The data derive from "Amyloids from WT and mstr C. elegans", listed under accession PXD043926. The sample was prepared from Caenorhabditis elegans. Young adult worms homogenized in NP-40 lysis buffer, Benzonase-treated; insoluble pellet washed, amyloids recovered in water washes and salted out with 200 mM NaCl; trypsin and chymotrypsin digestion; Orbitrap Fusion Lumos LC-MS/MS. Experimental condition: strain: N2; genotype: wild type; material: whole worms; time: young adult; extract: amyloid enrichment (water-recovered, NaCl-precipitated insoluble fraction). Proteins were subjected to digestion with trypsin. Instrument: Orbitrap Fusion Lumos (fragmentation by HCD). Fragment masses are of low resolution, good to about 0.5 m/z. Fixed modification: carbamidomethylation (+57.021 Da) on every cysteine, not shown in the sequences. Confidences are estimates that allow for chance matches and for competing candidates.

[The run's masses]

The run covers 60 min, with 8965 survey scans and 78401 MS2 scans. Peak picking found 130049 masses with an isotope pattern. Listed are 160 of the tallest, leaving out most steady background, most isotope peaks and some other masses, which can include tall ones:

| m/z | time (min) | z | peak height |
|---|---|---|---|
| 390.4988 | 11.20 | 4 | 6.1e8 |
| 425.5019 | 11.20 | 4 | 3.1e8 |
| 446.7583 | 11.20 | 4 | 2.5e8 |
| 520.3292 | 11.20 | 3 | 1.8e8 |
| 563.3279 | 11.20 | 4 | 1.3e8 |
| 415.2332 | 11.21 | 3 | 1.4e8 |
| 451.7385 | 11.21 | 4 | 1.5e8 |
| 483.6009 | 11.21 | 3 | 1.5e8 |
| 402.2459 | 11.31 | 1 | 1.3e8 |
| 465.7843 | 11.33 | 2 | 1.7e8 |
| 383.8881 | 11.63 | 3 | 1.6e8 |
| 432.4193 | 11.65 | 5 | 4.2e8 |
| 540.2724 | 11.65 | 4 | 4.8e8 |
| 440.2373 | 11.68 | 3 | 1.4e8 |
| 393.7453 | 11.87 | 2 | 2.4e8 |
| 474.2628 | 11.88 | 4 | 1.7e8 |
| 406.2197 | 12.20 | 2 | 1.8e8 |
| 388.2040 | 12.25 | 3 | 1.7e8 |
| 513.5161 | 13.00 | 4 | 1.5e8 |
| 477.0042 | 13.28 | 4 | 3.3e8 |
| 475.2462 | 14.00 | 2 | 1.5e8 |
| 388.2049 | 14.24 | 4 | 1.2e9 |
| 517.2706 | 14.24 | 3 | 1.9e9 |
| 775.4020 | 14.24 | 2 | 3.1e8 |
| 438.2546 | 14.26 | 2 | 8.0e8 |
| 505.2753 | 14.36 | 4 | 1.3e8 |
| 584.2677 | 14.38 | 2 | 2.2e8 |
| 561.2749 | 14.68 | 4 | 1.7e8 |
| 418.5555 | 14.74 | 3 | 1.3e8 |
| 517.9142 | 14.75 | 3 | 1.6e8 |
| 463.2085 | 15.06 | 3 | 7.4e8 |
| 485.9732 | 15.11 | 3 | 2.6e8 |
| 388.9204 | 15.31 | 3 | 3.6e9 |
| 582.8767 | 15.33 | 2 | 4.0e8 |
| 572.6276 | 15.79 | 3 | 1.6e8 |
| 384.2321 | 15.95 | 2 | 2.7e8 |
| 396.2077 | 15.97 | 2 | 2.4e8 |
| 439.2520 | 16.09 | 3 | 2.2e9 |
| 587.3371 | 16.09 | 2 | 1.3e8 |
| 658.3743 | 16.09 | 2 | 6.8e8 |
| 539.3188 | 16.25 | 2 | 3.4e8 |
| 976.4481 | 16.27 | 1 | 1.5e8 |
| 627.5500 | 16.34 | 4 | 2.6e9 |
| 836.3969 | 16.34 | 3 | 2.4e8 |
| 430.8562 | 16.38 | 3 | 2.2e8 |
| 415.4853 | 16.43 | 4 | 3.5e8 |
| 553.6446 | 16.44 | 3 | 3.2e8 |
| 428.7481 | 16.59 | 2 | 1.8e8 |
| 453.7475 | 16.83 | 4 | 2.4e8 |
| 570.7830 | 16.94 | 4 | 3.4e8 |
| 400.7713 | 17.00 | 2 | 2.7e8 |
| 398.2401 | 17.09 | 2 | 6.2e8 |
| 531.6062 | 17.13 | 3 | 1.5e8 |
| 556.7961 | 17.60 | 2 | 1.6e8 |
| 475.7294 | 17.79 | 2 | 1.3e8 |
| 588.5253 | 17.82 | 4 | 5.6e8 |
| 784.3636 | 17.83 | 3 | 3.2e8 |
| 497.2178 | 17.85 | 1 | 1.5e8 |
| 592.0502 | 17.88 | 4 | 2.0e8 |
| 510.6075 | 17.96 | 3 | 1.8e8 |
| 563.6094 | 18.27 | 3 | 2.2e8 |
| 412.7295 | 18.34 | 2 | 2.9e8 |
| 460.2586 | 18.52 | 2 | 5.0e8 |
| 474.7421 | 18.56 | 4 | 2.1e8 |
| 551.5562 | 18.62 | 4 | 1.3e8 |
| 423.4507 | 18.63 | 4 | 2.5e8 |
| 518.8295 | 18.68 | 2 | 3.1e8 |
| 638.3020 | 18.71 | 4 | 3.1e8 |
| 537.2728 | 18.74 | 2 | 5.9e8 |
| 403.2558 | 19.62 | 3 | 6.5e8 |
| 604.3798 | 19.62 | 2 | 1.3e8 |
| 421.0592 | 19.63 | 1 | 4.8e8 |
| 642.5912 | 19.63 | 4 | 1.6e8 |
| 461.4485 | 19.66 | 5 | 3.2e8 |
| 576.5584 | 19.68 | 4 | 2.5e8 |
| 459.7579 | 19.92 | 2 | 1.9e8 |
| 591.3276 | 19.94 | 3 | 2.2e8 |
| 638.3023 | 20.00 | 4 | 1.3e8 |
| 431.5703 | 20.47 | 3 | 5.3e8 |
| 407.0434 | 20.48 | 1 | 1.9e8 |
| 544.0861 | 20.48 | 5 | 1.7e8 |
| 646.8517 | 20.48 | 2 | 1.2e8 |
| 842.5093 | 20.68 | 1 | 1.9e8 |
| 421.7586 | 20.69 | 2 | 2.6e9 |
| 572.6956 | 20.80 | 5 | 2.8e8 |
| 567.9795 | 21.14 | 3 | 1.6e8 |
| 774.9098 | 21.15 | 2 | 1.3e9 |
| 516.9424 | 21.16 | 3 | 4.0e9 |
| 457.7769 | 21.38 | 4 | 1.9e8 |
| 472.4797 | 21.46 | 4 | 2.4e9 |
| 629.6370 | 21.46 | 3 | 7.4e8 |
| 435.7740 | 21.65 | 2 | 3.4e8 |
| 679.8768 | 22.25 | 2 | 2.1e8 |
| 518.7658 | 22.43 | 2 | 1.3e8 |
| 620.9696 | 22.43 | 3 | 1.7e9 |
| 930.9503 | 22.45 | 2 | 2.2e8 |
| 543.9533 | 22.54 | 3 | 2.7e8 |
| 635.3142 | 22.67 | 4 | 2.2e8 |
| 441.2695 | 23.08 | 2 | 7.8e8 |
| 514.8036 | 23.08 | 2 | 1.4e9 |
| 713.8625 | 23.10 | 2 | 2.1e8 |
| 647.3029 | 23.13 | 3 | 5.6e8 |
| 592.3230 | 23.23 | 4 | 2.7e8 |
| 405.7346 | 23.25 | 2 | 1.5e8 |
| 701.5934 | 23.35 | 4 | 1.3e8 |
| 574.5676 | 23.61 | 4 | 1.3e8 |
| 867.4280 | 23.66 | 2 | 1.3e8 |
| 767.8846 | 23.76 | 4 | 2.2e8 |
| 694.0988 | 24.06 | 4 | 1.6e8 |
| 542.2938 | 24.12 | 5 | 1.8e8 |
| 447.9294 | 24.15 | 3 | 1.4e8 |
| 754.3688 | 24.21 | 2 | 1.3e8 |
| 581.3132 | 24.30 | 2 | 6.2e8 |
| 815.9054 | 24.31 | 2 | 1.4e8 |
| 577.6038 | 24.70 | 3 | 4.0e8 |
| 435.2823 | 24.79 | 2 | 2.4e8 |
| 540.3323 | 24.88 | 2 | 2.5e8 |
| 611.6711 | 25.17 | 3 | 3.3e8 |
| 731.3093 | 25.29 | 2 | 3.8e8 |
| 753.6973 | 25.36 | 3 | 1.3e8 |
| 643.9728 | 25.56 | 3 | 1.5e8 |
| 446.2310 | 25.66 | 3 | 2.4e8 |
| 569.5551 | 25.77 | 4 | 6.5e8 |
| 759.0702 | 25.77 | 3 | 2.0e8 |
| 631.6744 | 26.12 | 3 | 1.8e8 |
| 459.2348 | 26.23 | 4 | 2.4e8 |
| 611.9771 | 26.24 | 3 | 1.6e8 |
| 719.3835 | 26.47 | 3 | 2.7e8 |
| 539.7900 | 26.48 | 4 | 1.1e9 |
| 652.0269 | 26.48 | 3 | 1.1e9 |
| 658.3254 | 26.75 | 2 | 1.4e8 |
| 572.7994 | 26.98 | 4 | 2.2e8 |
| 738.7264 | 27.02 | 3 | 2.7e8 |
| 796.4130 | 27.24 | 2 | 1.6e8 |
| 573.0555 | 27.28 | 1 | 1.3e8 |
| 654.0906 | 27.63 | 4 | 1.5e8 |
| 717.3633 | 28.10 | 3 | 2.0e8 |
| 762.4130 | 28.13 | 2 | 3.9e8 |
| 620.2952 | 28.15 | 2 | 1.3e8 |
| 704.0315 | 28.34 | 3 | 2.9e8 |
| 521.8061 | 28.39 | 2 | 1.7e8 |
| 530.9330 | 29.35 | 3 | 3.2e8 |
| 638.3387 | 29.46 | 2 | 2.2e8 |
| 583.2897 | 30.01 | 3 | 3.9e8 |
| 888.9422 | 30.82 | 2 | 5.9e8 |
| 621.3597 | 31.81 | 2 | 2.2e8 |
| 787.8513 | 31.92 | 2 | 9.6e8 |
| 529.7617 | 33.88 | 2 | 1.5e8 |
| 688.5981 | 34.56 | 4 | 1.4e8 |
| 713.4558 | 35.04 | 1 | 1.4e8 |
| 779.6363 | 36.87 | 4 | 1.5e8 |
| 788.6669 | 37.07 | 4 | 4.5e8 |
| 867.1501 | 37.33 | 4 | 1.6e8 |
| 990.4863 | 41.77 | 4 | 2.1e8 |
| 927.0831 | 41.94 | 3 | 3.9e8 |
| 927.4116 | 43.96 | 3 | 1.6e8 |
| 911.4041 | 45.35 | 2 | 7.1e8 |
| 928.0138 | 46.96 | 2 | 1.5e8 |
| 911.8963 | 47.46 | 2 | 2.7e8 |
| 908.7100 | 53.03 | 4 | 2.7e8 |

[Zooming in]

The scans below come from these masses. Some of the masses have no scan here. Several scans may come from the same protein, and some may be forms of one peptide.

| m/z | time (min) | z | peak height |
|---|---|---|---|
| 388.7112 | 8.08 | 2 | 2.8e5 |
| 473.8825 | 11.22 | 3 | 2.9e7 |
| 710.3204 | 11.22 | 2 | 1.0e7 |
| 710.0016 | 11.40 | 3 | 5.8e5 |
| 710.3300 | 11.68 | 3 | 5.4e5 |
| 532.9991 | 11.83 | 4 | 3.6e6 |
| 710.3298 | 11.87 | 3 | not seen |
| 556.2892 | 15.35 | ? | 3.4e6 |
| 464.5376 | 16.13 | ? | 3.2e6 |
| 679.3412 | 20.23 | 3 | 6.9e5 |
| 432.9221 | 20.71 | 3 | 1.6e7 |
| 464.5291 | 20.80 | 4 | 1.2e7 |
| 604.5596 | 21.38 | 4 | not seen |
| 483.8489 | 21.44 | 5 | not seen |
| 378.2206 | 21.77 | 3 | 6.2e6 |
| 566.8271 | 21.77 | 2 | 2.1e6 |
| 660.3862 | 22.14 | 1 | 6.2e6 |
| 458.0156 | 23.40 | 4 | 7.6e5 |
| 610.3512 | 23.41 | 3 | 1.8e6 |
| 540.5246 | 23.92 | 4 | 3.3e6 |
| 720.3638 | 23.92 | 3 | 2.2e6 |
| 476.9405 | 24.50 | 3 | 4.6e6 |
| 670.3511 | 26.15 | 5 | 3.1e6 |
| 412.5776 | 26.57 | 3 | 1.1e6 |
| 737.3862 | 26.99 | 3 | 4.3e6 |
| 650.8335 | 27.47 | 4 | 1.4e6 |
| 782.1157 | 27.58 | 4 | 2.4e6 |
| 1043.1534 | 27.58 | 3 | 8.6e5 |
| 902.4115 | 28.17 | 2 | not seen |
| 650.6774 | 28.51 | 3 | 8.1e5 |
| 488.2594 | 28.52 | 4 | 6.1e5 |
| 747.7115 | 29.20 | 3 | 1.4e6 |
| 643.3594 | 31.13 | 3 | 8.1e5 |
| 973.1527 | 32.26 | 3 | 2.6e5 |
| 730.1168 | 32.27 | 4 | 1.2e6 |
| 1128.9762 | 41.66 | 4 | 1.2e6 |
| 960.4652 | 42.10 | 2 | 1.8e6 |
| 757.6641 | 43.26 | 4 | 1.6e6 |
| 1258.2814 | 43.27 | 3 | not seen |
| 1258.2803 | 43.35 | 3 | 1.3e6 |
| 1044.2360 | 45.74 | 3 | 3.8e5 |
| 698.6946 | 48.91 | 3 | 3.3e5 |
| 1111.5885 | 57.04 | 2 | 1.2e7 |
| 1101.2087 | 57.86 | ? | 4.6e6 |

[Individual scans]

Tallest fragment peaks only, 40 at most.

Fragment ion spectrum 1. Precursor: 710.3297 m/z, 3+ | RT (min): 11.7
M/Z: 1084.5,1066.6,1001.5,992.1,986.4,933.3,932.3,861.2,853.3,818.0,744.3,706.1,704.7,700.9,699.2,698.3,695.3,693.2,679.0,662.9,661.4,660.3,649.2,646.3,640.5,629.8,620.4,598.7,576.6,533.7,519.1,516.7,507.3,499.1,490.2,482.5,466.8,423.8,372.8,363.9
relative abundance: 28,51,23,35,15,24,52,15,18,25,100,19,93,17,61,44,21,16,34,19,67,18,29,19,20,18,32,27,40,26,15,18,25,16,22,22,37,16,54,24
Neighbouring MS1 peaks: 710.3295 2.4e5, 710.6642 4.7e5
Peptide matches:
- AAGAHSNEN(deam)GSSISTPEKKDQ (75%)
- AAGAHSN(deam)ENGSSISTPEKKDQ (10%)
- none of these (15%)
Localization is not certain.
Source protein: Trimeric intracellular cation channel type 1B.1 (tric-1B.1, Q9NA75)
Annotation, taking the likeliest candidate:
744.3: y6
372.8: y6(2+)
932.3: y8
466.8: y8(2+)
992.1: b20(2+)
620.4: y17(3+)
1084.5: b12
533.7: b12-H2O(2+)
818.0: y15(2+)
933.3: y8 M+1
490.2: b11-H2O(2+)
629.8: y12-H2O(2+)
853.3: b9
499.1: b11(2+)
693.2: b15(2+)
861.2: y16(2+) or b18-H2O(2+)

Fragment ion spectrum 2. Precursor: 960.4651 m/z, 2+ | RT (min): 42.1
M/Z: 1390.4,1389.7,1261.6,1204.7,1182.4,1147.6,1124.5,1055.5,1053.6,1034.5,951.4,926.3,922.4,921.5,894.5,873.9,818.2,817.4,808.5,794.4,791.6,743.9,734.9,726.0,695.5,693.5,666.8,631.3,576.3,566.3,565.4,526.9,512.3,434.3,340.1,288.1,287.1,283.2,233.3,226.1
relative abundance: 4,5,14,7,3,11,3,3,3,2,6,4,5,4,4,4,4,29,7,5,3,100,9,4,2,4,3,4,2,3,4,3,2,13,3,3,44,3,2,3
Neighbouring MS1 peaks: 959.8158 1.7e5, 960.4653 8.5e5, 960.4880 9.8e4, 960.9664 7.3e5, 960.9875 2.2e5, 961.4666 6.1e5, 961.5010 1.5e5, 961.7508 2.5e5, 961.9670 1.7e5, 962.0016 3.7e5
Peptide matches:
- (ac)-MIFPGAGGPELDKMASEK (99%)
Source protein: C4-dicarboxylate ABC transporter (CELE_Y39A3CL.3, Q9N416)
Annotation:
743.9: y15(2+) or b14(2+)
287.1: b2
817.4: y16(2+)
1261.6: y12
434.3: y4 or b3
1147.6: y10
734.9: y15-H2O(2+) or b14-H2O(2+)
808.5: y7
1204.7: y11
951.4: precursor-H2O(2+)
1389.7: y14
921.5: y8
693.5: y6
666.8: y13(2+)
695.5: y14(2+)

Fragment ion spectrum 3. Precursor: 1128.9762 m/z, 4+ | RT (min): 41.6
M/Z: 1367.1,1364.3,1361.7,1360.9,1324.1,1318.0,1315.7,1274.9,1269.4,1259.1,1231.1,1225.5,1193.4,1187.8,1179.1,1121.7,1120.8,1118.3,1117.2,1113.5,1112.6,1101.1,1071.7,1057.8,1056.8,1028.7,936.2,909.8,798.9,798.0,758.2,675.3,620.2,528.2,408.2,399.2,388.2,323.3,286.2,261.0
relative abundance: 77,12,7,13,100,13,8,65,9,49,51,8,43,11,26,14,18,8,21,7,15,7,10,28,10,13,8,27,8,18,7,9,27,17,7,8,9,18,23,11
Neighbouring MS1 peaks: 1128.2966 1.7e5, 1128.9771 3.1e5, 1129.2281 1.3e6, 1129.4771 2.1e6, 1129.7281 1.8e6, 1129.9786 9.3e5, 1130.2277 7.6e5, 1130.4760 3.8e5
Peptide matches:
- EGVMEFMLNNHPLDCPICDQGGECDLQDQAMNFGSDRGR (60%)
- none of these (40%)
Source protein: NADH-ubiquinone oxidoreductase 75 kDa subunit, mitochondrial (nuo-5, Q9N4Y8), if the peptide is right
Annotation:
286.2: b3
1117.2: y29(3+)
1120.8: y20(2+)
798.0: y14(2+)
528.2: b5-H2O
1028.7: y18(2+)
1056.8: y19(2+)
388.2: y3
675.3: b6-H2O
399.2: b4-H2O

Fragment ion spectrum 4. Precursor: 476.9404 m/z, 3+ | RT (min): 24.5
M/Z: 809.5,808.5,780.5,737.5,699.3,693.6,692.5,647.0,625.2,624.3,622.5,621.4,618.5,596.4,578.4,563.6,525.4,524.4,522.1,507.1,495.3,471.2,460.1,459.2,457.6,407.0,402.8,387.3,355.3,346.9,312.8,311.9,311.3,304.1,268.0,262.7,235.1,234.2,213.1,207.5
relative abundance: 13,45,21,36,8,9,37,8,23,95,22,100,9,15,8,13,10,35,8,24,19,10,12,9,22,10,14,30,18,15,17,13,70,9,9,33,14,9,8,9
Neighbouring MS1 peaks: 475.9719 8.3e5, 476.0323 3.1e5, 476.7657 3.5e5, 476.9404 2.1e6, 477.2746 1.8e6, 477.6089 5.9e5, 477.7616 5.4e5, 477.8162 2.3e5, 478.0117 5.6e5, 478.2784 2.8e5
Peptide matches:
- (pyro)-QRLNEIAPHLVR (99%)
Source protein: NADH-ubiquinone oxidoreductase 75 kDa subunit, mitochondrial (nuo-5, Q9N4Y8)
Annotation:
621.4: y5
624.3: b5
311.3: y5(2+)
808.5: b7
692.5: y6
737.5: b6
524.4: y4
262.7: y4(2+)
387.3: y3
625.2: b5 M+1
622.5: y5 M+1
495.3: b4
312.8: b5(2+)
596.4: a5
346.9: y6(2+)
809.5: b7 M+1
471.2: precursor-H2O(3+)
525.4: y4 M+1
693.6: y6 M+1
522.1: b9(2+)
578.4: b10(2+)

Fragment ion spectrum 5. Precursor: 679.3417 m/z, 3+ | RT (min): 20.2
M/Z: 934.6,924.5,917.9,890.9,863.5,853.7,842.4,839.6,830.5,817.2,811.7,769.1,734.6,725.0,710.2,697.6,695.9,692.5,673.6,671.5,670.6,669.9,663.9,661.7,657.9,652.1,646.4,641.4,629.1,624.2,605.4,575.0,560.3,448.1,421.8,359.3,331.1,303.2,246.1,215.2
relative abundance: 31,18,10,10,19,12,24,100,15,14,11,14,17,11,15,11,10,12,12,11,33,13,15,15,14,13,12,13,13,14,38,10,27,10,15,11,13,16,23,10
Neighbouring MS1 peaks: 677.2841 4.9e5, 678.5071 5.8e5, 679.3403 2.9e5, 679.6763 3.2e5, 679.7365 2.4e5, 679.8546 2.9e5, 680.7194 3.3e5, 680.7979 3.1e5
Peptide matches:
- AAIENKTNPYAEEPVYAR (90%)
Source protein: NADH-ubiquinone oxidoreductase 75 kDa subunit, mitochondrial (nuo-5, Q9N4Y8)
Annotation:
605.4: y5
934.6: y8
842.4: b8
246.1: y2
863.5: y7
734.6: y6
303.2: y5(2+)
421.8: b8(2+)
652.1: b12(2+)
673.6: precursor-H2O(3+)
890.9: y15(2+)

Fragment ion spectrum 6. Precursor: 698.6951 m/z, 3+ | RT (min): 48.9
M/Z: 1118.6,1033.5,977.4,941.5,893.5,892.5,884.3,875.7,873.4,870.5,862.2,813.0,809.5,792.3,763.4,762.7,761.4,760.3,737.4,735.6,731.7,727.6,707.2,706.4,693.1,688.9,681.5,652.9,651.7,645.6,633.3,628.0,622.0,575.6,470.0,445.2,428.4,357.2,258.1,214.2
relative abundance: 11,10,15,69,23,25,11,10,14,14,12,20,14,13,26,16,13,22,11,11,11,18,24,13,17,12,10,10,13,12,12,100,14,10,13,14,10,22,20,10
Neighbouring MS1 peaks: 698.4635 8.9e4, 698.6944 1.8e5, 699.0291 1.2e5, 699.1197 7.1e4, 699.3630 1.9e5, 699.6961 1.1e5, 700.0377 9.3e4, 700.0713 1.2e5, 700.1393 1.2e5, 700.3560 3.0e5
Peptide matches:
- AAAPCVLFFDELDSIAKAR (99%)
Source protein: Transitional endoplasmic reticulum ATPase homolog 1 (cdc-48.1, P54811) (or a close relative)
Annotation:
628.0: y16(3+)
941.5: y16(2+)
892.5: y15(2+)
760.3: y7
357.2: y3-NH3
762.7: y13(2+)
977.4: b9
445.2: y4
873.4: y8
706.4: y12(2+)
761.4: y7 M+1
633.3: y11(2+)

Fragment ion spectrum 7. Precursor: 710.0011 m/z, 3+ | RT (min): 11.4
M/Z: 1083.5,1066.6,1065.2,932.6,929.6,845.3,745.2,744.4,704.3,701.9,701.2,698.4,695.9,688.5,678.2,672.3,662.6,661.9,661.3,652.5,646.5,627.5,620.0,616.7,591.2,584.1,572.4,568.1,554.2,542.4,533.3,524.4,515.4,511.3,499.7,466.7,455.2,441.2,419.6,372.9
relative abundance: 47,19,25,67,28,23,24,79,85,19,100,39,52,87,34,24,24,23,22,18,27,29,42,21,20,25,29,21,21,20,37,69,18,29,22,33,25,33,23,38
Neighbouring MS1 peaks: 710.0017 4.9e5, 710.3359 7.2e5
Peptide matches:
- AAGAHSNENGSSISTPEKKDQ (90%)
Source protein: Trimeric intracellular cation channel type 1B.1 (tric-1B.1, Q9NA75)
Annotation:
704.3: precursor-H2O(3+)
744.4: y6
932.6: y8
695.9: y13(2+)
1083.5: b12
620.0: y17(3+)
372.9: y6(2+)
533.3: b12-H2O(2+)
929.6: y17(2+)
455.2: b10(2+)
845.3: y7
542.4: b12(2+)
591.2: b7-H2O

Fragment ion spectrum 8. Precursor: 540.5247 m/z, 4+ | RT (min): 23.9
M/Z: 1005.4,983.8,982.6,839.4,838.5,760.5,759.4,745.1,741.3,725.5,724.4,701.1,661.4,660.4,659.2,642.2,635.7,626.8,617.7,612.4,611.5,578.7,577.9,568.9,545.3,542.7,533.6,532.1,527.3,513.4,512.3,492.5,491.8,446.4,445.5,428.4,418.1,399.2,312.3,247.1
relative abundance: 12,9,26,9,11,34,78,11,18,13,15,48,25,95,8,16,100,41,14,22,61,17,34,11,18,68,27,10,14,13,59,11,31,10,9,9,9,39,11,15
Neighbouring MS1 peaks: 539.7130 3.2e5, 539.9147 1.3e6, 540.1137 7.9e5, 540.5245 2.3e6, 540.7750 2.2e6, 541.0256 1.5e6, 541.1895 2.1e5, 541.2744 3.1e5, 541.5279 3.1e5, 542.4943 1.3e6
Peptide matches:
- KTESVDVMDATGSNIVLSHR (99%)
Source protein: NADH-ubiquinone oxidoreductase 75 kDa subunit, mitochondrial (nuo-5, Q9N4Y8)
Annotation:
635.7: y12(2+)
660.4: b6
759.4: b7
542.7: y10(2+)
611.5: y5
512.3: y4
701.1: y13(2+)
399.2: y3
577.9: y11(2+)
760.5: b7 M+1
491.8: y9(2+)
982.6: y9
612.4: y5 M+1
545.3: b5
741.3: b7-H2O or y14-H2O(2+)
724.4: y6
527.3: b5-H2O
513.4: y4 M+1
1005.4: b9
568.9: y11-H2O(2+)
838.5: y7
312.3: y2

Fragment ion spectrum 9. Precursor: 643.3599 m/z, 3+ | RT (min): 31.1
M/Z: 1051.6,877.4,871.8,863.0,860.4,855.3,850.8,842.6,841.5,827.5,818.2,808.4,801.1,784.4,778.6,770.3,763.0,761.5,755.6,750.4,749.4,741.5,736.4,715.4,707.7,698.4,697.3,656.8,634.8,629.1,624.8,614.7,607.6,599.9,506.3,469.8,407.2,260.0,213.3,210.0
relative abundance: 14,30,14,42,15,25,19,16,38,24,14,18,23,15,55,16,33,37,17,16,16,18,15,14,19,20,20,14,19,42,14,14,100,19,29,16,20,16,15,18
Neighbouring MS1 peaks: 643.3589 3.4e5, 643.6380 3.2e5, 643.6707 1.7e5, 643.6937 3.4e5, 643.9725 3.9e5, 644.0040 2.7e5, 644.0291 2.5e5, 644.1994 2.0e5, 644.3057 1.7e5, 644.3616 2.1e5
Peptide matches:
- ALEDKNIGPLVK(carb)TVMTR (90%)
Source protein: NADH-ubiquinone oxidoreductase 75 kDa subunit, mitochondrial (nuo-5, Q9N4Y8)
Annotation:
607.6: y5
778.6: y6
629.1: y11(2+)
841.5: b8
761.5: b14(2+)
877.4: y7 or b16(2+)
506.3: y4
407.2: y3
741.5: y13-H2O(2+)
808.4: y14(2+)
469.8: b9(2+)
842.6: b8 M+1
784.4: b7
860.4: y7-NH3
1051.6: b10
818.2: b15-H2O(2+)

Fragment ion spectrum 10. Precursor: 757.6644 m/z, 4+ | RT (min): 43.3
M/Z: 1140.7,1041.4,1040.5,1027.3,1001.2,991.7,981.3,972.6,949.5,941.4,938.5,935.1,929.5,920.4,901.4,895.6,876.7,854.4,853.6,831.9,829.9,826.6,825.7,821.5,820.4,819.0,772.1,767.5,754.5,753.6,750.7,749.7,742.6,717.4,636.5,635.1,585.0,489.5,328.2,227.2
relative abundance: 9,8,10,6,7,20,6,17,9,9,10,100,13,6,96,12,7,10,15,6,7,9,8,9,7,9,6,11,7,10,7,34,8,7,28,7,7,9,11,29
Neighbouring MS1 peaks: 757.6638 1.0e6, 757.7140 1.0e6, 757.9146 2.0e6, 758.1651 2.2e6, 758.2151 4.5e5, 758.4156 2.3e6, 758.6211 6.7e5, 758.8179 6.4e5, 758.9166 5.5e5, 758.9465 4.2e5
Peptide matches:
- LLTPMIRGADGQLKPATWEEALFTVAAK (90%)
Source protein: NADH-ubiquinone oxidoreductase 75 kDa subunit, mitochondrial (nuo-5, Q9N4Y8)
Annotation:
749.7: y7
227.2: b2
636.5: y6
972.6: y27(3+)
767.5: y14(2+)
328.2: b3
1040.5: b19(2+)
753.6: precursor-H2O(4+)
489.5: y5
949.5: y9
825.7: b7
820.4: y8
750.7: y7 M+1
831.9: y15(2+)

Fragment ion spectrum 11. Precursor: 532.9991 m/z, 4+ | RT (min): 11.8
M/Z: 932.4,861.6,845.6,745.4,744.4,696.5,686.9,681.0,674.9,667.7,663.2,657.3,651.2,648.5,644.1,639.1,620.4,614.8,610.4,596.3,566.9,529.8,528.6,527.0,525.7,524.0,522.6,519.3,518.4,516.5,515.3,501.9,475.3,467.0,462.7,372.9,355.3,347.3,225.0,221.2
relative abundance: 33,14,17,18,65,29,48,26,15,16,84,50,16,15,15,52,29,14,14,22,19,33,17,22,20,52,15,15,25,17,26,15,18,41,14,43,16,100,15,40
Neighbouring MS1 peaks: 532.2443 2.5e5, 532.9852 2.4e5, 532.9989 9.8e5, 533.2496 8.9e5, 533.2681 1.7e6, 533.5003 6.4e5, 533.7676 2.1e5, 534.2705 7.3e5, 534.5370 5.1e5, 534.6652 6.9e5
Compared with scan 7, this peptide measures about 0.99 Da heavier. Shared peaks include scan 7's y6, y6(2+), y7, y8 and y17(3+).
Peptide matches:
- AAGAHSNEN(deam)GSSISTPEKKDQ (90%)
Source protein: Trimeric intracellular cation channel type 1B.1 (tric-1B.1, Q9NA75)
Annotation:
663.2: y19(3+)
744.4: y6
639.1: y12(2+)
686.9: y20(3+)
372.9: y6(2+)
467.0: y8(2+)
932.4: y8
620.4: y17(3+)
696.5: y13(2+)
518.4: y4
566.9: y10(2+)
745.4: y6 M+1
845.6: y7
528.6: precursor-H2O(4+)
644.1: y18(3+)
861.6: y16(2+) or b18-H2O(2+)
610.4: y11(2+)

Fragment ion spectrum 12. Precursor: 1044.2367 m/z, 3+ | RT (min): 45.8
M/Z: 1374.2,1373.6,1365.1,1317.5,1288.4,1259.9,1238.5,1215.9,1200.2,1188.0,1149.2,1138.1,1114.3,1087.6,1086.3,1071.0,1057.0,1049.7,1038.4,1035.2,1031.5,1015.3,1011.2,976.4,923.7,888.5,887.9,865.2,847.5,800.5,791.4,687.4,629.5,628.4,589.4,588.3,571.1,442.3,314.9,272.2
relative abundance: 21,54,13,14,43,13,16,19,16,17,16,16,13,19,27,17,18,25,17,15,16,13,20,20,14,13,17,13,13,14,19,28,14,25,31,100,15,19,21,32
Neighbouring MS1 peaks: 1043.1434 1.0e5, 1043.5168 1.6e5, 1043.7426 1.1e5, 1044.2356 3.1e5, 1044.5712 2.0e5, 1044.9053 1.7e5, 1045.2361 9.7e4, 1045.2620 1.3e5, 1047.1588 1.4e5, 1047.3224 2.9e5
Peptide matches:
- SALIGLSNSLAQEGAKYNILANTLVPTAGSR selected as M+1 (90%)
Source protein: SCP2 domain-containing protein (dhs-28, Q21481)
Annotation:
588.3: y6
1373.6: y27(2+)
1288.4: y25(2+)
272.2: b3
589.4: y6 M+1
687.4: y7
1087.6: y21(2+)
442.3: b5
1188.0: y23(2+)
923.7: y18(2+)
800.5: y8
1015.3: y30(3+)

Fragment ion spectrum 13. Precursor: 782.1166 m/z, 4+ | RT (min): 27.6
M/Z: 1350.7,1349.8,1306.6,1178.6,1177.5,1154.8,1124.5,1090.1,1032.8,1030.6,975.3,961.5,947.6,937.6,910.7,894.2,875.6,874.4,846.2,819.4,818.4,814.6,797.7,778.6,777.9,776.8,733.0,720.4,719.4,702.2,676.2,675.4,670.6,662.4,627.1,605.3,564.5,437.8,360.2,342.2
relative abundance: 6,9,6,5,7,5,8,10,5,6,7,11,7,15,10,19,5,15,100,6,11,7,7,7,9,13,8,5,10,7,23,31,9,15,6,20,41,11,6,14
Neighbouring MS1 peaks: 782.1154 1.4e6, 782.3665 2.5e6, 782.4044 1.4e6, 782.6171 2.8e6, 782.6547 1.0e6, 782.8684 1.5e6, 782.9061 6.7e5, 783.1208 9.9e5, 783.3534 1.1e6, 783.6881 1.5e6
Peptide matches:
- KFVMVNVEDDEEPEDPKYSPDGGYIPR (99%)
Source protein: Thioredoxin domain-containing protein (txdc-12.2, Q9N5S7)
Annotation:
846.2: y15(2+)
564.5: y15(3+)
675.4: y12(2+)
605.3: y5 or b5
937.6: b16(2+)
662.4: y6
874.4: y8
961.5: y9
437.8: y8(2+)
818.4: b7
1090.1: y19(2+)
910.7: y16(2+)
719.4: b6
1349.8: y12
733.0: y13(2+)
1124.5: y10
1177.5: b10
947.6: b8
975.3: y17(2+)
627.1: y11(2+)
1350.7: y12 M+1
819.4: b7 M+1
1306.6: b11
360.2: b6(2+)
1178.6: b10 M+1
1154.8: y20(2+)
720.4: b6 M+1

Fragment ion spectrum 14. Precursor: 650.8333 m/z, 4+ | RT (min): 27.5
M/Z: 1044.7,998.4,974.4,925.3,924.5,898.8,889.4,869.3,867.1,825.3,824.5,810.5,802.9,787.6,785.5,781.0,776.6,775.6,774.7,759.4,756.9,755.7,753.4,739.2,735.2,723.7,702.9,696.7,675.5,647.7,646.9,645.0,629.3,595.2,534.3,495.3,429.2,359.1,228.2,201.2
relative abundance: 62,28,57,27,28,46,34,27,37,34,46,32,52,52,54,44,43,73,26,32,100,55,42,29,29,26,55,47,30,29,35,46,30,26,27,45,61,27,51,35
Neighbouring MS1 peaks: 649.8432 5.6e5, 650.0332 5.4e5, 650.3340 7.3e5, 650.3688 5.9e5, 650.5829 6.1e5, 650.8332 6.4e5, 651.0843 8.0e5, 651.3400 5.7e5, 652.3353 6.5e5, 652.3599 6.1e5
Peptide matches:
- VVNVTPAAAEVSLMEYDEKKYSR selected as M+1 (85%)
- none of these (15%)
Source protein: DNaJ domain (Prokaryotic heat shock protein) (dnj-19, O16303)
Annotation:
756.9: b15(2+)
696.7: y18(3+)
824.5: y13(2+)
495.3: b5-H2O
889.4: y14(2+)
810.5: y6
924.5: y15(2+)
774.7: y12(2+) or b21-NH3(3+)

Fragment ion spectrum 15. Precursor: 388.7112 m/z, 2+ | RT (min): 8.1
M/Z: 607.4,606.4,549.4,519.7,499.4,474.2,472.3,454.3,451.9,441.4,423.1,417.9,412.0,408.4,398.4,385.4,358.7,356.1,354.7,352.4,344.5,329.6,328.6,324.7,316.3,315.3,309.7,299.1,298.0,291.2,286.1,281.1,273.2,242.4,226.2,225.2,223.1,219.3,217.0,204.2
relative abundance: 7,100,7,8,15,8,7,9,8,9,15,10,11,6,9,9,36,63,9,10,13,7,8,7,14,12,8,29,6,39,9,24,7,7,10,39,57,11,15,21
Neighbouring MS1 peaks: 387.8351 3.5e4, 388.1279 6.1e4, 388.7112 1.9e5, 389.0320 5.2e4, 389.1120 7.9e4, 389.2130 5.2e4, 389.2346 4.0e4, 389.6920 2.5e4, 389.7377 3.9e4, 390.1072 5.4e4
Peptide matches:
- AVSEVSGK (50%)
- none of these (50%)
Source protein: NADH-ubiquinone oxidoreductase 75 kDa subunit, mitochondrial (nuo-5, Q9N4Y8), if the peptide is right
Annotation:
606.4: y6
291.2: y3
204.2: y2
273.2: y3-H2O
607.4: y6 M+1

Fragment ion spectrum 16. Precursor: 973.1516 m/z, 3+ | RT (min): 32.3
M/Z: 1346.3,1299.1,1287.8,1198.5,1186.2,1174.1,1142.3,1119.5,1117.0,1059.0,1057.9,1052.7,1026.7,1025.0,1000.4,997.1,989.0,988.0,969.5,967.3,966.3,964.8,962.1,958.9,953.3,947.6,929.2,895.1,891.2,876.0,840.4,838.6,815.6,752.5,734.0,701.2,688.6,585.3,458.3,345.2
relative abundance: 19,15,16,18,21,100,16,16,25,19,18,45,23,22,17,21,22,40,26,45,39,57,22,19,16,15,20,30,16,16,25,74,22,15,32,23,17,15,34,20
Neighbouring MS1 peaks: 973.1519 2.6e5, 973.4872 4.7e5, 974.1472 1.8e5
Peptide matches:
- INDDINEEWIGDQSRFAVDGLKVQR (99%)
Source protein: NADH-ubiquinone oxidoreductase 75 kDa subunit, mitochondrial (nuo-5, Q9N4Y8)
Annotation:
1174.1: y20(2+)
838.6: y15(2+)
1052.7: y18(2+)
988.0: y17(2+)
458.3: b4
895.1: y16(2+)
1117.0: y19(2+)
815.6: y7 or b14(2+)
688.6: y12(2+)
752.5: y13(2+)
1299.1: b23-H2O(2+)

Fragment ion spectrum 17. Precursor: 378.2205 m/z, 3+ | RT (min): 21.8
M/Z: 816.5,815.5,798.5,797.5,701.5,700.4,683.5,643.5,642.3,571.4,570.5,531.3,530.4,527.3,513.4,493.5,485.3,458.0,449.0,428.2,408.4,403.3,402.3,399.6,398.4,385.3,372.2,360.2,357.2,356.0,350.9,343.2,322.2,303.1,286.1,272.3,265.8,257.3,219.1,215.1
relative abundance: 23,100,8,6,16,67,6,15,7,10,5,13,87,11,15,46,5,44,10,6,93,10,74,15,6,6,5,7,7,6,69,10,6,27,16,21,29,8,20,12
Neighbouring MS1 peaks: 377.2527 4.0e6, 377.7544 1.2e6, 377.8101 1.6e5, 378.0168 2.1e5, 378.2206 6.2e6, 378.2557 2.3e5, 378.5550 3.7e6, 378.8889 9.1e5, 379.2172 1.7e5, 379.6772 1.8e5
Peptide matches:
- FAVDGLKVQR (99%)
Source protein: NADH-ubiquinone oxidoreductase 75 kDa subunit, mitochondrial (nuo-5, Q9N4Y8)
Annotation:
815.5: y7
408.4: y7(2+)
530.4: y4
402.3: y3
350.9: y6(2+)
700.4: y6
493.5: y9(2+)
458.0: y8(2+)
265.8: y4(2+)
303.1: y2
816.5: y7 M+1
219.1: b2
701.5: y6 M+1
643.5: y5
513.4: y4-NH3
531.3: y4 M+1
215.1: y5(3+)
449.0: y8-H2O(2+)
403.3: y3 M+1
357.2: b7-H2O(2+)
683.5: y6-NH3
322.2: y5(2+)
385.3: y3-NH3
797.5: y7-H2O
372.2: precursor-H2O(3+)

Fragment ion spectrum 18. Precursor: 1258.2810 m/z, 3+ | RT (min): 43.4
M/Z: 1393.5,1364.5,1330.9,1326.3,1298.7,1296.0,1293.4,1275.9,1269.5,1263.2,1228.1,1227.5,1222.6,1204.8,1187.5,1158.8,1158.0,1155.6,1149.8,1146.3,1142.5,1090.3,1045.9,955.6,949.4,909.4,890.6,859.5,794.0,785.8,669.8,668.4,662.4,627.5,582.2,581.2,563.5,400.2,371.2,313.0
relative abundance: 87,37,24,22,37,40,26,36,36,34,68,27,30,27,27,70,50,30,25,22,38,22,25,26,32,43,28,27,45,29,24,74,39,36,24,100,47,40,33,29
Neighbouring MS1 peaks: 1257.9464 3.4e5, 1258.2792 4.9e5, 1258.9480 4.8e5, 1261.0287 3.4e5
Peptide matches:
- IQGTNIKEASIIGFNMVLEKQPLCVCCSPNTSY selected as M+1 (90%)
Source protein: Transposase (B0513.4, O45227)
Annotation:
581.2: y5
668.4: y6
1158.0: b21(2+)
794.0: b15(2+)
909.4: b17(2+)
400.2: b4
627.5: b6
1263.2: b23(2+)
1155.6: b11
859.5: b16(2+)
955.6: b9
582.2: y5 M+1

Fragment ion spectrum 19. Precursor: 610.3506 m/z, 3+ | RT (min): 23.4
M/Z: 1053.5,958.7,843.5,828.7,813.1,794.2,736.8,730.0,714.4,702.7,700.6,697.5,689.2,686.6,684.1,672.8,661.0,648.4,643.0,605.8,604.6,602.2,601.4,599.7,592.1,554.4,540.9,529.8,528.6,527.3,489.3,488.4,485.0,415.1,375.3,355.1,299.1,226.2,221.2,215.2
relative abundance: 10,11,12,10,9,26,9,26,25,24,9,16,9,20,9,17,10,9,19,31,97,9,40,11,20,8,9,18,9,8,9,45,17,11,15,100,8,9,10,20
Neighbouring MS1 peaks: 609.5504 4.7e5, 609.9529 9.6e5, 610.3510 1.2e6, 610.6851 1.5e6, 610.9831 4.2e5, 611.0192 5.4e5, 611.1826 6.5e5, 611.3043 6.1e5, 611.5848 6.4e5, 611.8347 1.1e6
Peptide matches:
- ELKSSPKTDELIILSR (99%)
Source protein: Thioredoxin domain-containing protein (txdc-12.2, Q9N5S7)
Annotation:
604.6: precursor-H2O(3+)
488.4: y4
601.4: y5
794.2: y14(2+)
730.0: y13(2+)
714.4: y6
215.2: a2
686.6: y12(2+)
643.0: y11(2+)
485.0: b9-H2O(2+)
697.5: y6-NH3
375.3: y3
843.5: y7
489.3: y4 M+1
527.3: b5-H2O

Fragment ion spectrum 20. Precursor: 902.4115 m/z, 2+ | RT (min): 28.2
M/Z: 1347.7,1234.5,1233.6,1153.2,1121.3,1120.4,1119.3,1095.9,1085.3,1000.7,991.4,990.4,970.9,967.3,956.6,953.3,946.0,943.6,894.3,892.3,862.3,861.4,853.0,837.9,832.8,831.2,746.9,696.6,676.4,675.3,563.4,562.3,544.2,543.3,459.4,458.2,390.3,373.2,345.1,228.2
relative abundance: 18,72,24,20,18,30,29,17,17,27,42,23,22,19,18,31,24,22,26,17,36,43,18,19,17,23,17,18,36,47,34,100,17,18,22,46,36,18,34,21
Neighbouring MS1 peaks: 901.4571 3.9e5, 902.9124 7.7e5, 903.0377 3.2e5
Peptide matches:
- INDDINEEWIGDQSR (99%)
Source protein: NADH-ubiquinone oxidoreductase 75 kDa subunit, mitochondrial (nuo-5, Q9N4Y8)
Annotation:
562.3: y5
675.3: y6
458.2: b4
861.4: y7
390.3: y3
563.4: y5 M+1
1119.3: y9
894.3: precursor-NH3(2+)
1233.6: y10
990.4: y8
943.6: b8
228.2: b2
543.3: a5
373.2: y3-NH3

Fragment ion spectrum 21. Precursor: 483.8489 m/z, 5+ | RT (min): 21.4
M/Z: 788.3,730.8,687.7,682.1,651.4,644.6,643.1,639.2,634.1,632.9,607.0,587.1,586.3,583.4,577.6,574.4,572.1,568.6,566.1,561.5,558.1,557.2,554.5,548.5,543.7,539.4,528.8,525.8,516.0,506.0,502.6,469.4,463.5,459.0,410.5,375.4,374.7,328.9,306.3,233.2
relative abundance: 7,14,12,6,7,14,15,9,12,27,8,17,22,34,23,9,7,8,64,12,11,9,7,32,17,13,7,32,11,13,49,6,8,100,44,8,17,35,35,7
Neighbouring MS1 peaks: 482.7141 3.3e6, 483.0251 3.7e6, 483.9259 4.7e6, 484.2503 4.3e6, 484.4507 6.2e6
Peptide matches:
- LDSQKHIDFSLQSPYGGGRPGR (90%)
Source protein: Small ribosomal subunit protein uS4 (rps-9, Q20228)
Annotation:
459.0: y9(2+)
566.1: y11(2+)
410.5: y8(2+)
328.9: y7(2+) or y3
586.3: b10(2+)
643.1: b11(2+)
644.6: b18(3+)
639.2: y7-NH3
469.4: b8(2+)

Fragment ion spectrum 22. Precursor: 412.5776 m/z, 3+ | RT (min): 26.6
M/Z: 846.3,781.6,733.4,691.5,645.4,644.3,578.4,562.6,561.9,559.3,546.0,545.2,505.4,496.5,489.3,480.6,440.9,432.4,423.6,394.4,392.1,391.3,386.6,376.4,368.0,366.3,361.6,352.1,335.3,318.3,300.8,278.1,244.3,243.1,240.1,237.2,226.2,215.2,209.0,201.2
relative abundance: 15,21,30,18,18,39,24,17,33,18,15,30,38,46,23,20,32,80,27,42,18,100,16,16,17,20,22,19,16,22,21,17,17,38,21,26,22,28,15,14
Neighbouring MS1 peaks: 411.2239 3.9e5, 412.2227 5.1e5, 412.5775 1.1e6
Peptide matches:
- ILEVHVLPGMK (99%)
Source protein: DNaJ domain (Prokaryotic heat shock protein) (dnj-19, O16303)
Annotation:
391.3: y7(2+)
432.4: y4
644.3: y6
505.4: y9(2+)
561.9: y10(2+)
440.9: y8(2+)
545.2: y5 or b10(2+)
318.3: y3-NH3
781.6: y7
691.5: b6
645.4: y6 M+1
278.1: y2
335.3: y3

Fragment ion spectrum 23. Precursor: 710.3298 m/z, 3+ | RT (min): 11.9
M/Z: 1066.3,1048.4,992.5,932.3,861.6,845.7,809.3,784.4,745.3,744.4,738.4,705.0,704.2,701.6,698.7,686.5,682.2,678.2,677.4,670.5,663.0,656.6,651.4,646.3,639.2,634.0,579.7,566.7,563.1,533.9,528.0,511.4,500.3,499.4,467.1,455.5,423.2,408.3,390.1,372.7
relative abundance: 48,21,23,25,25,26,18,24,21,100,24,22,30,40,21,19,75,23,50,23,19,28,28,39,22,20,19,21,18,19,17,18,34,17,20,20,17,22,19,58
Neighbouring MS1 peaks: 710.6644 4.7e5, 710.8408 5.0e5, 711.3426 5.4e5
The same neutral mass as scan 11, in a different charge state and at about the same time. Recurring here: scan 11's y6, y7, y8, y8(2+), y10(2+) and y12(2+).
Peptide matches:
- AAGAHSNEN(deam)GSSISTPEKKDQ (75%)
- none of these (25%)
Source protein: Trimeric intracellular cation channel type 1B.1 (tric-1B.1, Q9NA75), if the peptide is right
Annotation:
744.4: y6
845.7: y7
932.3: y8
861.6: y16(2+) or b18-H2O(2+)
738.4: b8
408.3: b5
639.2: y12(2+)
745.3: y6 M+1
566.7: y10(2+)
634.0: b14-H2O(2+)
467.1: y8(2+)
533.9: b12-H2O(2+)
390.1: y3
499.4: b11(2+)

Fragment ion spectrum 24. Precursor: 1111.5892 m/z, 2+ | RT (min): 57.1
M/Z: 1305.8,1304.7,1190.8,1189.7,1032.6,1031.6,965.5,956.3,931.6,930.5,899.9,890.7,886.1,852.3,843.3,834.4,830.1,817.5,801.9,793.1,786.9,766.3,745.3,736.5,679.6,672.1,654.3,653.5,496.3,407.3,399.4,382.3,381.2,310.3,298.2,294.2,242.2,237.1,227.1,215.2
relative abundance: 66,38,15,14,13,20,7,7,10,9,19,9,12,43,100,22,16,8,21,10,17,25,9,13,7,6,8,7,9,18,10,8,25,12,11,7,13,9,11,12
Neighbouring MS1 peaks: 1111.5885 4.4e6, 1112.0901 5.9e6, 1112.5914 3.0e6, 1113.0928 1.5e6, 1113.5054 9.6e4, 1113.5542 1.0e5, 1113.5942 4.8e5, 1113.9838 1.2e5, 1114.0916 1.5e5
Peptide matches:
- IIVGSANTSM(ox)SINRAPYKQR (30%)
- none of these (70%)
Source protein: Helicase SKI2W (skih-2, Q19103), if the peptide is right
Annotation:
843.3: b9
1304.7: b13
1190.8: b12
298.2: a3
227.1: b2
745.3: y6-NH3

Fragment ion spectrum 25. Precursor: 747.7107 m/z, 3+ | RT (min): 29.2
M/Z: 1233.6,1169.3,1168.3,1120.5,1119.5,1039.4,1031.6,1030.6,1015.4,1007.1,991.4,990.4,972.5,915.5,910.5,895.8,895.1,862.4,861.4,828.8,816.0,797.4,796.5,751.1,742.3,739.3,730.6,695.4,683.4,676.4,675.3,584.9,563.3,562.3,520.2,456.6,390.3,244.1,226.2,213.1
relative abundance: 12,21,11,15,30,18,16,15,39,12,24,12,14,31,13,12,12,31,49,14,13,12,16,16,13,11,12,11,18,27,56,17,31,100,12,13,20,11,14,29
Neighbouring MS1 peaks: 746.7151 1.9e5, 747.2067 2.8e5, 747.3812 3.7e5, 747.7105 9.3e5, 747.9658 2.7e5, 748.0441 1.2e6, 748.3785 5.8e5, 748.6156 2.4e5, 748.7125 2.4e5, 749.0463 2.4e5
Compared with scan 20, the neutral mass is about 437.30 Da heavier. Recurring here: that scan's y3, y5, y6, y7 and y9.
Peptide matches:
- VIPKINDDINEEWIGDQSR (99%)
Source protein: NADH-ubiquinone oxidoreductase 75 kDa subunit, mitochondrial (nuo-5, Q9N4Y8)
Annotation:
562.3: y5
675.3: y6
861.4: y7
1015.4: y17(2+)
563.3: y5 M+1
862.4: y7 M+1
1119.5: y9
213.1: b2
676.4: y6 M+1
390.3: y3
1120.5: y9 M+1
972.5: y8-H2O
1233.6: y10 or b11-H2O
990.4: y8 or b17(2+)
244.1: y2-H2O

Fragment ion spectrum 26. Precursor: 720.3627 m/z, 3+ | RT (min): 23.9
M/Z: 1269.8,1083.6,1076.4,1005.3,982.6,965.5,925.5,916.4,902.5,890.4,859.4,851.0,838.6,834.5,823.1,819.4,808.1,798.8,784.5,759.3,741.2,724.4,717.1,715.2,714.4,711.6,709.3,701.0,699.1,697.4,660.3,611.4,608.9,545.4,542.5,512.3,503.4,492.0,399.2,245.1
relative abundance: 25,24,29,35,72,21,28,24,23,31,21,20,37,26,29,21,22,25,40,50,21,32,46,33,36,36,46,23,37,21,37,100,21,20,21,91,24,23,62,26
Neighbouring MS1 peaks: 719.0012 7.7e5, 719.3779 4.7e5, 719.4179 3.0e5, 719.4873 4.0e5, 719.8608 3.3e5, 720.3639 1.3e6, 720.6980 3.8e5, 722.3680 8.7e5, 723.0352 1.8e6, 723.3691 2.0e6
Same neutral mass as scan 8, at another charge and at about the same time. Shared peaks include scan 8's y4, y5, y6, y7, y9, y9(2+), y10(2+) and y13(2+).
Peptide matches:
- KTESVDVMDATGSNIVLSHR (99%)
Source protein: NADH-ubiquinone oxidoreductase 75 kDa subunit, mitochondrial (nuo-5, Q9N4Y8)
Annotation:
611.4: y5
512.3: y4
982.6: y9
399.2: y3
759.3: b7
709.3: b14-H2O(2+)
660.3: b6
838.6: y7
714.4: precursor-H2O(3+)
1005.3: b9
724.4: y6
890.4: b8
1076.4: b10
925.5: y8
1269.8: y12
1083.6: y10
503.4: b9(2+)
492.0: y9(2+)
701.0: y13(2+)
808.1: y15(2+)
965.5: y18(2+) or y9-NH3
608.9: b12-H2O(2+)
542.5: y10(2+)
545.4: b5

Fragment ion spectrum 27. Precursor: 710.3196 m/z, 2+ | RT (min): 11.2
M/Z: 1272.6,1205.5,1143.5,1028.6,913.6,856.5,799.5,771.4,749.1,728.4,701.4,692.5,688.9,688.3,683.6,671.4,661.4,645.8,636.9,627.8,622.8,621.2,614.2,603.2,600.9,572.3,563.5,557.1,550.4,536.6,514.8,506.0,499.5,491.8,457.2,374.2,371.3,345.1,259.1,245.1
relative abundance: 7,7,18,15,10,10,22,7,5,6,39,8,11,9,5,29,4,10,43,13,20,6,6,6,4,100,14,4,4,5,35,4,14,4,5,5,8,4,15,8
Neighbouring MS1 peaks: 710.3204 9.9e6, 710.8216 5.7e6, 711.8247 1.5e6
Peptide matches:
- TLRKGDGAGGDDEE (99%)
Source protein: Small ribosomal subunit protein uS4 (rps-9, Q20228)
Annotation:
572.3: b12(2+)
636.9: b13(2+)
701.4: precursor-H2O(2+)
514.8: b11(2+)
671.4: b6
799.5: b8
1143.5: b12
1028.6: b11
259.1: y2-H2O
499.5: b4
627.8: b13-H2O(2+)
856.5: b9
913.6: b10
371.3: b3
1272.6: b13
1205.5: y12
771.4: a8
728.4: b7
603.2: y6-H2O
621.2: y6
374.2: y3-H2O
457.2: b10(2+)

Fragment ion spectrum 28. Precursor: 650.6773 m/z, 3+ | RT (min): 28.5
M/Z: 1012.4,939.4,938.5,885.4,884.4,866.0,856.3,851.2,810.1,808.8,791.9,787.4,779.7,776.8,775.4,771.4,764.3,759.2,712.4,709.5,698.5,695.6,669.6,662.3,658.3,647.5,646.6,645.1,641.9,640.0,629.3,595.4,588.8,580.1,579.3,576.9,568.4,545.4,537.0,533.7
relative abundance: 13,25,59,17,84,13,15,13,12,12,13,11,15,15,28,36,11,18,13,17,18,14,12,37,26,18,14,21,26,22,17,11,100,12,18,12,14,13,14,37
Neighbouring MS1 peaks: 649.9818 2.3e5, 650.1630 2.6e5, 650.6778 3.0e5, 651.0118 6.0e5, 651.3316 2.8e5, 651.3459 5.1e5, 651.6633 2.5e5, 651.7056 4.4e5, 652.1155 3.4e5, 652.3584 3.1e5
Peptide matches:
- ADERADLIKYIEVESAK (99%)
Source protein: Cytochrome c 2.1 (cyc-2.1, P19974)
Annotation:
588.8: b10(2+) or y15(3+)
884.4: b8
938.5: y8
533.7: y9(2+)
662.3: y6
771.4: b7
775.4: y7
658.3: b6
939.4: y8 M+1
759.2: b13(2+)
885.4: b8 M+1
709.5: b12(2+)

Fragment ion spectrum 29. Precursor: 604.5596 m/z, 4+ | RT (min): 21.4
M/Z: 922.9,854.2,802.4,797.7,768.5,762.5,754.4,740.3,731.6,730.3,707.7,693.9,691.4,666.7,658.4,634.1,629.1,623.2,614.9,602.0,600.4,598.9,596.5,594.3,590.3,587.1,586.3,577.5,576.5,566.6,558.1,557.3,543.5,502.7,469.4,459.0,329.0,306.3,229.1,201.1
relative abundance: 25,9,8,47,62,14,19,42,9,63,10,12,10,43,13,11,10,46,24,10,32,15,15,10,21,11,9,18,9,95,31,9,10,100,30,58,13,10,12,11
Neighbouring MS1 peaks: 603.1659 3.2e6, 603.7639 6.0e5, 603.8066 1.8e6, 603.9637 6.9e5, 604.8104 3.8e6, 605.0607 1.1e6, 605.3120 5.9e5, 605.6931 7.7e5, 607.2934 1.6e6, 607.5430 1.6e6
Same neutral mass as scan 21, in a different charge state and at about the same time. Recurring here: that scan's b8(2+), b10(2+) and y11(2+).
Peptide matches:
- LDSQKHIDFSLQSPYGGGRPGR (99%)
Source protein: Small ribosomal subunit protein uS4 (rps-9, Q20228)
Annotation:
566.6: y11(2+)
797.7: y15(2+)
623.2: y12(2+)
666.7: y13(2+)
740.3: y14(2+)
469.4: b8(2+)
922.9: y17(2+)
329.0: y3
229.1: b2
201.1: a2
691.4: b6-H2O
586.3: b10(2+)
854.2: y16(2+)
557.3: y11-H2O(2+)

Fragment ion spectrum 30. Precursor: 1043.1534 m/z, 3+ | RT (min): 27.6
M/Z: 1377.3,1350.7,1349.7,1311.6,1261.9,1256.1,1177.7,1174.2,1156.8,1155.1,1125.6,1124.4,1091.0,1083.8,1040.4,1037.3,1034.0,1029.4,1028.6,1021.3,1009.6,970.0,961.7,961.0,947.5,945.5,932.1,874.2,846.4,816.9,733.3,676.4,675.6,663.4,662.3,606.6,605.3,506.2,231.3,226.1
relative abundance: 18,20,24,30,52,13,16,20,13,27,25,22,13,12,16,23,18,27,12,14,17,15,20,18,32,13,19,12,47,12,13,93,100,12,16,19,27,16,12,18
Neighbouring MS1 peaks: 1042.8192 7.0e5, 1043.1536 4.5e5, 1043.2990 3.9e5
Peptide matches:
- KFVMVNVEDDEEPEDPKYSPDGGYIPR selected as M+2 (90%)
Source protein: Thioredoxin domain-containing protein (txdc-12.2, Q9N5S7)
Annotation:
675.6: y12(2+)
846.4: y15(2+)
947.5: b8
605.3: y5 or b5
1349.7: y12
1124.4: y10
1350.7: y12 M+1
1177.7: b10
662.3: y6
506.2: b4
733.3: y13(2+)
874.2: y23(3+) or y8

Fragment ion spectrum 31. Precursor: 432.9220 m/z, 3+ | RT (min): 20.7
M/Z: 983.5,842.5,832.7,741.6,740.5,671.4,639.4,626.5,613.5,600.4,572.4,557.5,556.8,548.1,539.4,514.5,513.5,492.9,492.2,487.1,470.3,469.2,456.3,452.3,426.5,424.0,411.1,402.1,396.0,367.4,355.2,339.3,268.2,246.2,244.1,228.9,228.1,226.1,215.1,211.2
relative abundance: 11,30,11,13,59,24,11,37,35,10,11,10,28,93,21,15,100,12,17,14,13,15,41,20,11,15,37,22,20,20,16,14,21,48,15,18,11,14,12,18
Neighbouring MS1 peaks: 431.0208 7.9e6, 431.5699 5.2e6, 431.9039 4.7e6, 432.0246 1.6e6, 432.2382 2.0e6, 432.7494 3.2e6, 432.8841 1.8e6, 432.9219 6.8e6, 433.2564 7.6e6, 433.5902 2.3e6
Peptide matches:
- ALEDKNIGPLVK (99%)
Source protein: NADH-ubiquinone oxidoreductase 75 kDa subunit, mitochondrial (nuo-5, Q9N4Y8)
Annotation:
513.5: y5
548.1: y10-H2O(2+)
740.5: y7
246.2: y2
456.3: y4
626.5: y6
613.5: y11(2+)
556.8: y10(2+)
671.4: b6
539.4: b5-H2O
228.9: y4(2+)
492.2: y9(2+)
514.5: y5 M+1
741.6: y7 M+1
983.5: y9

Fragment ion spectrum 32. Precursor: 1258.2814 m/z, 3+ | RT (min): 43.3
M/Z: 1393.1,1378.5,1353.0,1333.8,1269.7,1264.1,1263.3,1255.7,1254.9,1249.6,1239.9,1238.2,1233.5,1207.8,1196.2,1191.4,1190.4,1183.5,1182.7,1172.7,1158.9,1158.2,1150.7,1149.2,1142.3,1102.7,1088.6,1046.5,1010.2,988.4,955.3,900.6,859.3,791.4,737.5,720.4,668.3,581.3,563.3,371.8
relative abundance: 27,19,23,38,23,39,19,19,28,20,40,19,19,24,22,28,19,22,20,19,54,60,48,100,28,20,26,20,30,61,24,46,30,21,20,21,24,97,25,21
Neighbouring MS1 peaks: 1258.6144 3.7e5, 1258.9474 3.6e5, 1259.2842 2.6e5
Peptide matches:
- IQGTNIKEASIIGFNMVLEKQPLCVCCSPNTSY selected as M+1 (90%)
Source protein: Transposase (B0513.4, O45227)
Annotation:
1149.2: b21-H2O(2+)
581.3: y5
988.4: y8
1158.2: b21(2+)
1150.7: y19(2+)
859.3: b16(2+)
1393.1: b25(2+)
563.3: y5-H2O
668.3: y6
955.3: b9
1263.3: b23(2+)

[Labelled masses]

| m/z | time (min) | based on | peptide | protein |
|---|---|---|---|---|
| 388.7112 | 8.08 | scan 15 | AVSEVSGK (uncertain) | nuo-5, if the peptide is right |
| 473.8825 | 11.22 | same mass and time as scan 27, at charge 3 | TLRKGDGAGGDDEE | rps-9 |
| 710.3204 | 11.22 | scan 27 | TLRKGDGAGGDDEE | rps-9 |
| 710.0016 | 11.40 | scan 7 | AAGAHSNENGSSISTPEKKDQ | tric-1B.1 |
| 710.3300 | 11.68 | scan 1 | AAGAHSNEN(deam)GSSISTPEKKDQ (site uncertain) | tric-1B.1 |
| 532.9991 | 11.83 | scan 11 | AAGAHSNEN(deam)GSSISTPEKKDQ | tric-1B.1 |
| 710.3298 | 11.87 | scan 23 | AAGAHSNEN(deam)GSSISTPEKKDQ (uncertain) | tric-1B.1, if the peptide is right |
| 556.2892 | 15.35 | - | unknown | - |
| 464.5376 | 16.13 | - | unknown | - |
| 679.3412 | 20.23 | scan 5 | AAIENKTNPYAEEPVYAR | nuo-5 |
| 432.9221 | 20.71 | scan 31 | ALEDKNIGPLVK | nuo-5 |
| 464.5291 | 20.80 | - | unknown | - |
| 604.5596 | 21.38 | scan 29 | LDSQKHIDFSLQSPYGGGRPGR | rps-9 |
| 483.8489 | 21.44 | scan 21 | LDSQKHIDFSLQSPYGGGRPGR | rps-9 |
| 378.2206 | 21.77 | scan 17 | FAVDGLKVQR | nuo-5 |
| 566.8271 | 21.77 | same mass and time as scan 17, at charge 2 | FAVDGLKVQR | nuo-5 |
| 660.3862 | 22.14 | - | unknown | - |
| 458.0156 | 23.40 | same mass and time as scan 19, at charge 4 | ELKSSPKTDELIILSR | txdc-12.2 |
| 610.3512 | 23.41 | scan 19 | ELKSSPKTDELIILSR | txdc-12.2 |
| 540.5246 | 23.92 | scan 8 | KTESVDVMDATGSNIVLSHR | nuo-5 |
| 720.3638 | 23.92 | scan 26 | KTESVDVMDATGSNIVLSHR | nuo-5 |
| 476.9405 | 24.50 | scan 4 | (pyro)-QRLNEIAPHLVR | nuo-5 |
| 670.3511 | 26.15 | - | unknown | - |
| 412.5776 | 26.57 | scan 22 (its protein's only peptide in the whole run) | ILEVHVLPGMK | dnj-19 (rests on one peptide) |
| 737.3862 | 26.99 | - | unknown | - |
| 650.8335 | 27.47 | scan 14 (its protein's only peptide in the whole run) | VVNVTPAAAEVSLMEYDEKKYSR selected as M+1 | dnj-19 (rests on one peptide) |
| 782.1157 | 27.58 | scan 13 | KFVMVNVEDDEEPEDPKYSPDGGYIPR | txdc-12.2 |
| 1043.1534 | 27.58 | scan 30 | KFVMVNVEDDEEPEDPKYSPDGGYIPR selected as M+2 | txdc-12.2 |
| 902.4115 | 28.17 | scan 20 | INDDINEEWIGDQSR | nuo-5 |
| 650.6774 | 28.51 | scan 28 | ADERADLIKYIEVESAK | cyc-2.1 |
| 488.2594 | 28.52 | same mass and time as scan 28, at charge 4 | ADERADLIKYIEVESAK | cyc-2.1 |
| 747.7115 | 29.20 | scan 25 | VIPKINDDINEEWIGDQSR | nuo-5 |
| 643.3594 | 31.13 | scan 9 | ALEDKNIGPLVK(carb)TVMTR | nuo-5 |
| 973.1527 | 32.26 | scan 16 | INDDINEEWIGDQSRFAVDGLKVQR | nuo-5 |
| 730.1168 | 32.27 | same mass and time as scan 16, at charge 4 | INDDINEEWIGDQSRFAVDGLKVQR | nuo-5 |
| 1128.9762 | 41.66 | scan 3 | EGVMEFMLNNHPLDCPICDQGGECDLQDQAMNFGSDRGR (uncertain) | nuo-5, if the peptide is right |
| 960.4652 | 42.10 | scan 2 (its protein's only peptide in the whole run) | (ac)-MIFPGAGGPELDKMASEK | C4-dicarboxylate ABC transporter (Q9N416) (rests on one peptide) |
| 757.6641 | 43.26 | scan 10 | LLTPMIRGADGQLKPATWEEALFTVAAK | nuo-5 |
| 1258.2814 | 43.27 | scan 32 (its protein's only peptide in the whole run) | IQGTNIKEASIIGFNMVLEKQPLCVCCSPNTSY selected as M+1 | Transposase (O45227) (rests on one peptide) |
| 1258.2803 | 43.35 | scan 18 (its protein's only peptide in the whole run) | IQGTNIKEASIIGFNMVLEKQPLCVCCSPNTSY selected as M+1 | Transposase (O45227) (rests on one peptide) |
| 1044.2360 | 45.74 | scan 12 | SALIGLSNSLAQEGAKYNILANTLVPTAGSR selected as M+1 | dhs-28 |
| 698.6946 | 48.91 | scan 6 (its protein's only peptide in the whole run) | AAAPCVLFFDELDSIAKAR | cdc-48.1 (or a close relative) (rests on one peptide) |
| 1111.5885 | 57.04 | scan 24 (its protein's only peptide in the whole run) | IIVGSANTSM(ox)SINRAPYKQR (only a guess) | skih-2, if the peptide is right (rests on one peptide) |
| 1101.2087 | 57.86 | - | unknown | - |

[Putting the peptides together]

- Scans 4, 5, 8, 9, 10, 16, 17, 20, 25, 26 and 31: 10 peptides of NADH-ubiquinone oxidoreductase 75 kDa subunit, mitochondrial (nuo-5, Q9N4Y8). These scans cover residues 162-178, 250-269, 276-332, 644-655 and 711-728 of its 729 residues. Scans 3 and 15 may belong here too.
- Scans 13, 19 and 30: 2 peptides of Thioredoxin domain-containing protein (txdc-12.2, Q9N5S7). These scans cover residues 71-113 of its 257 residues.
- Scans 14 and 22: 2 peptides of DNaJ domain (Prokaryotic heat shock protein) (dnj-19, O16303). These scans cover residues 242-252 and 388-410 of its 439 residues.
- Scans 21, 27 and 29: 2 peptides of Small ribosomal subunit protein uS4 (rps-9, Q20228). These scans cover residues 150-171 and 176-189 of its 189 residues.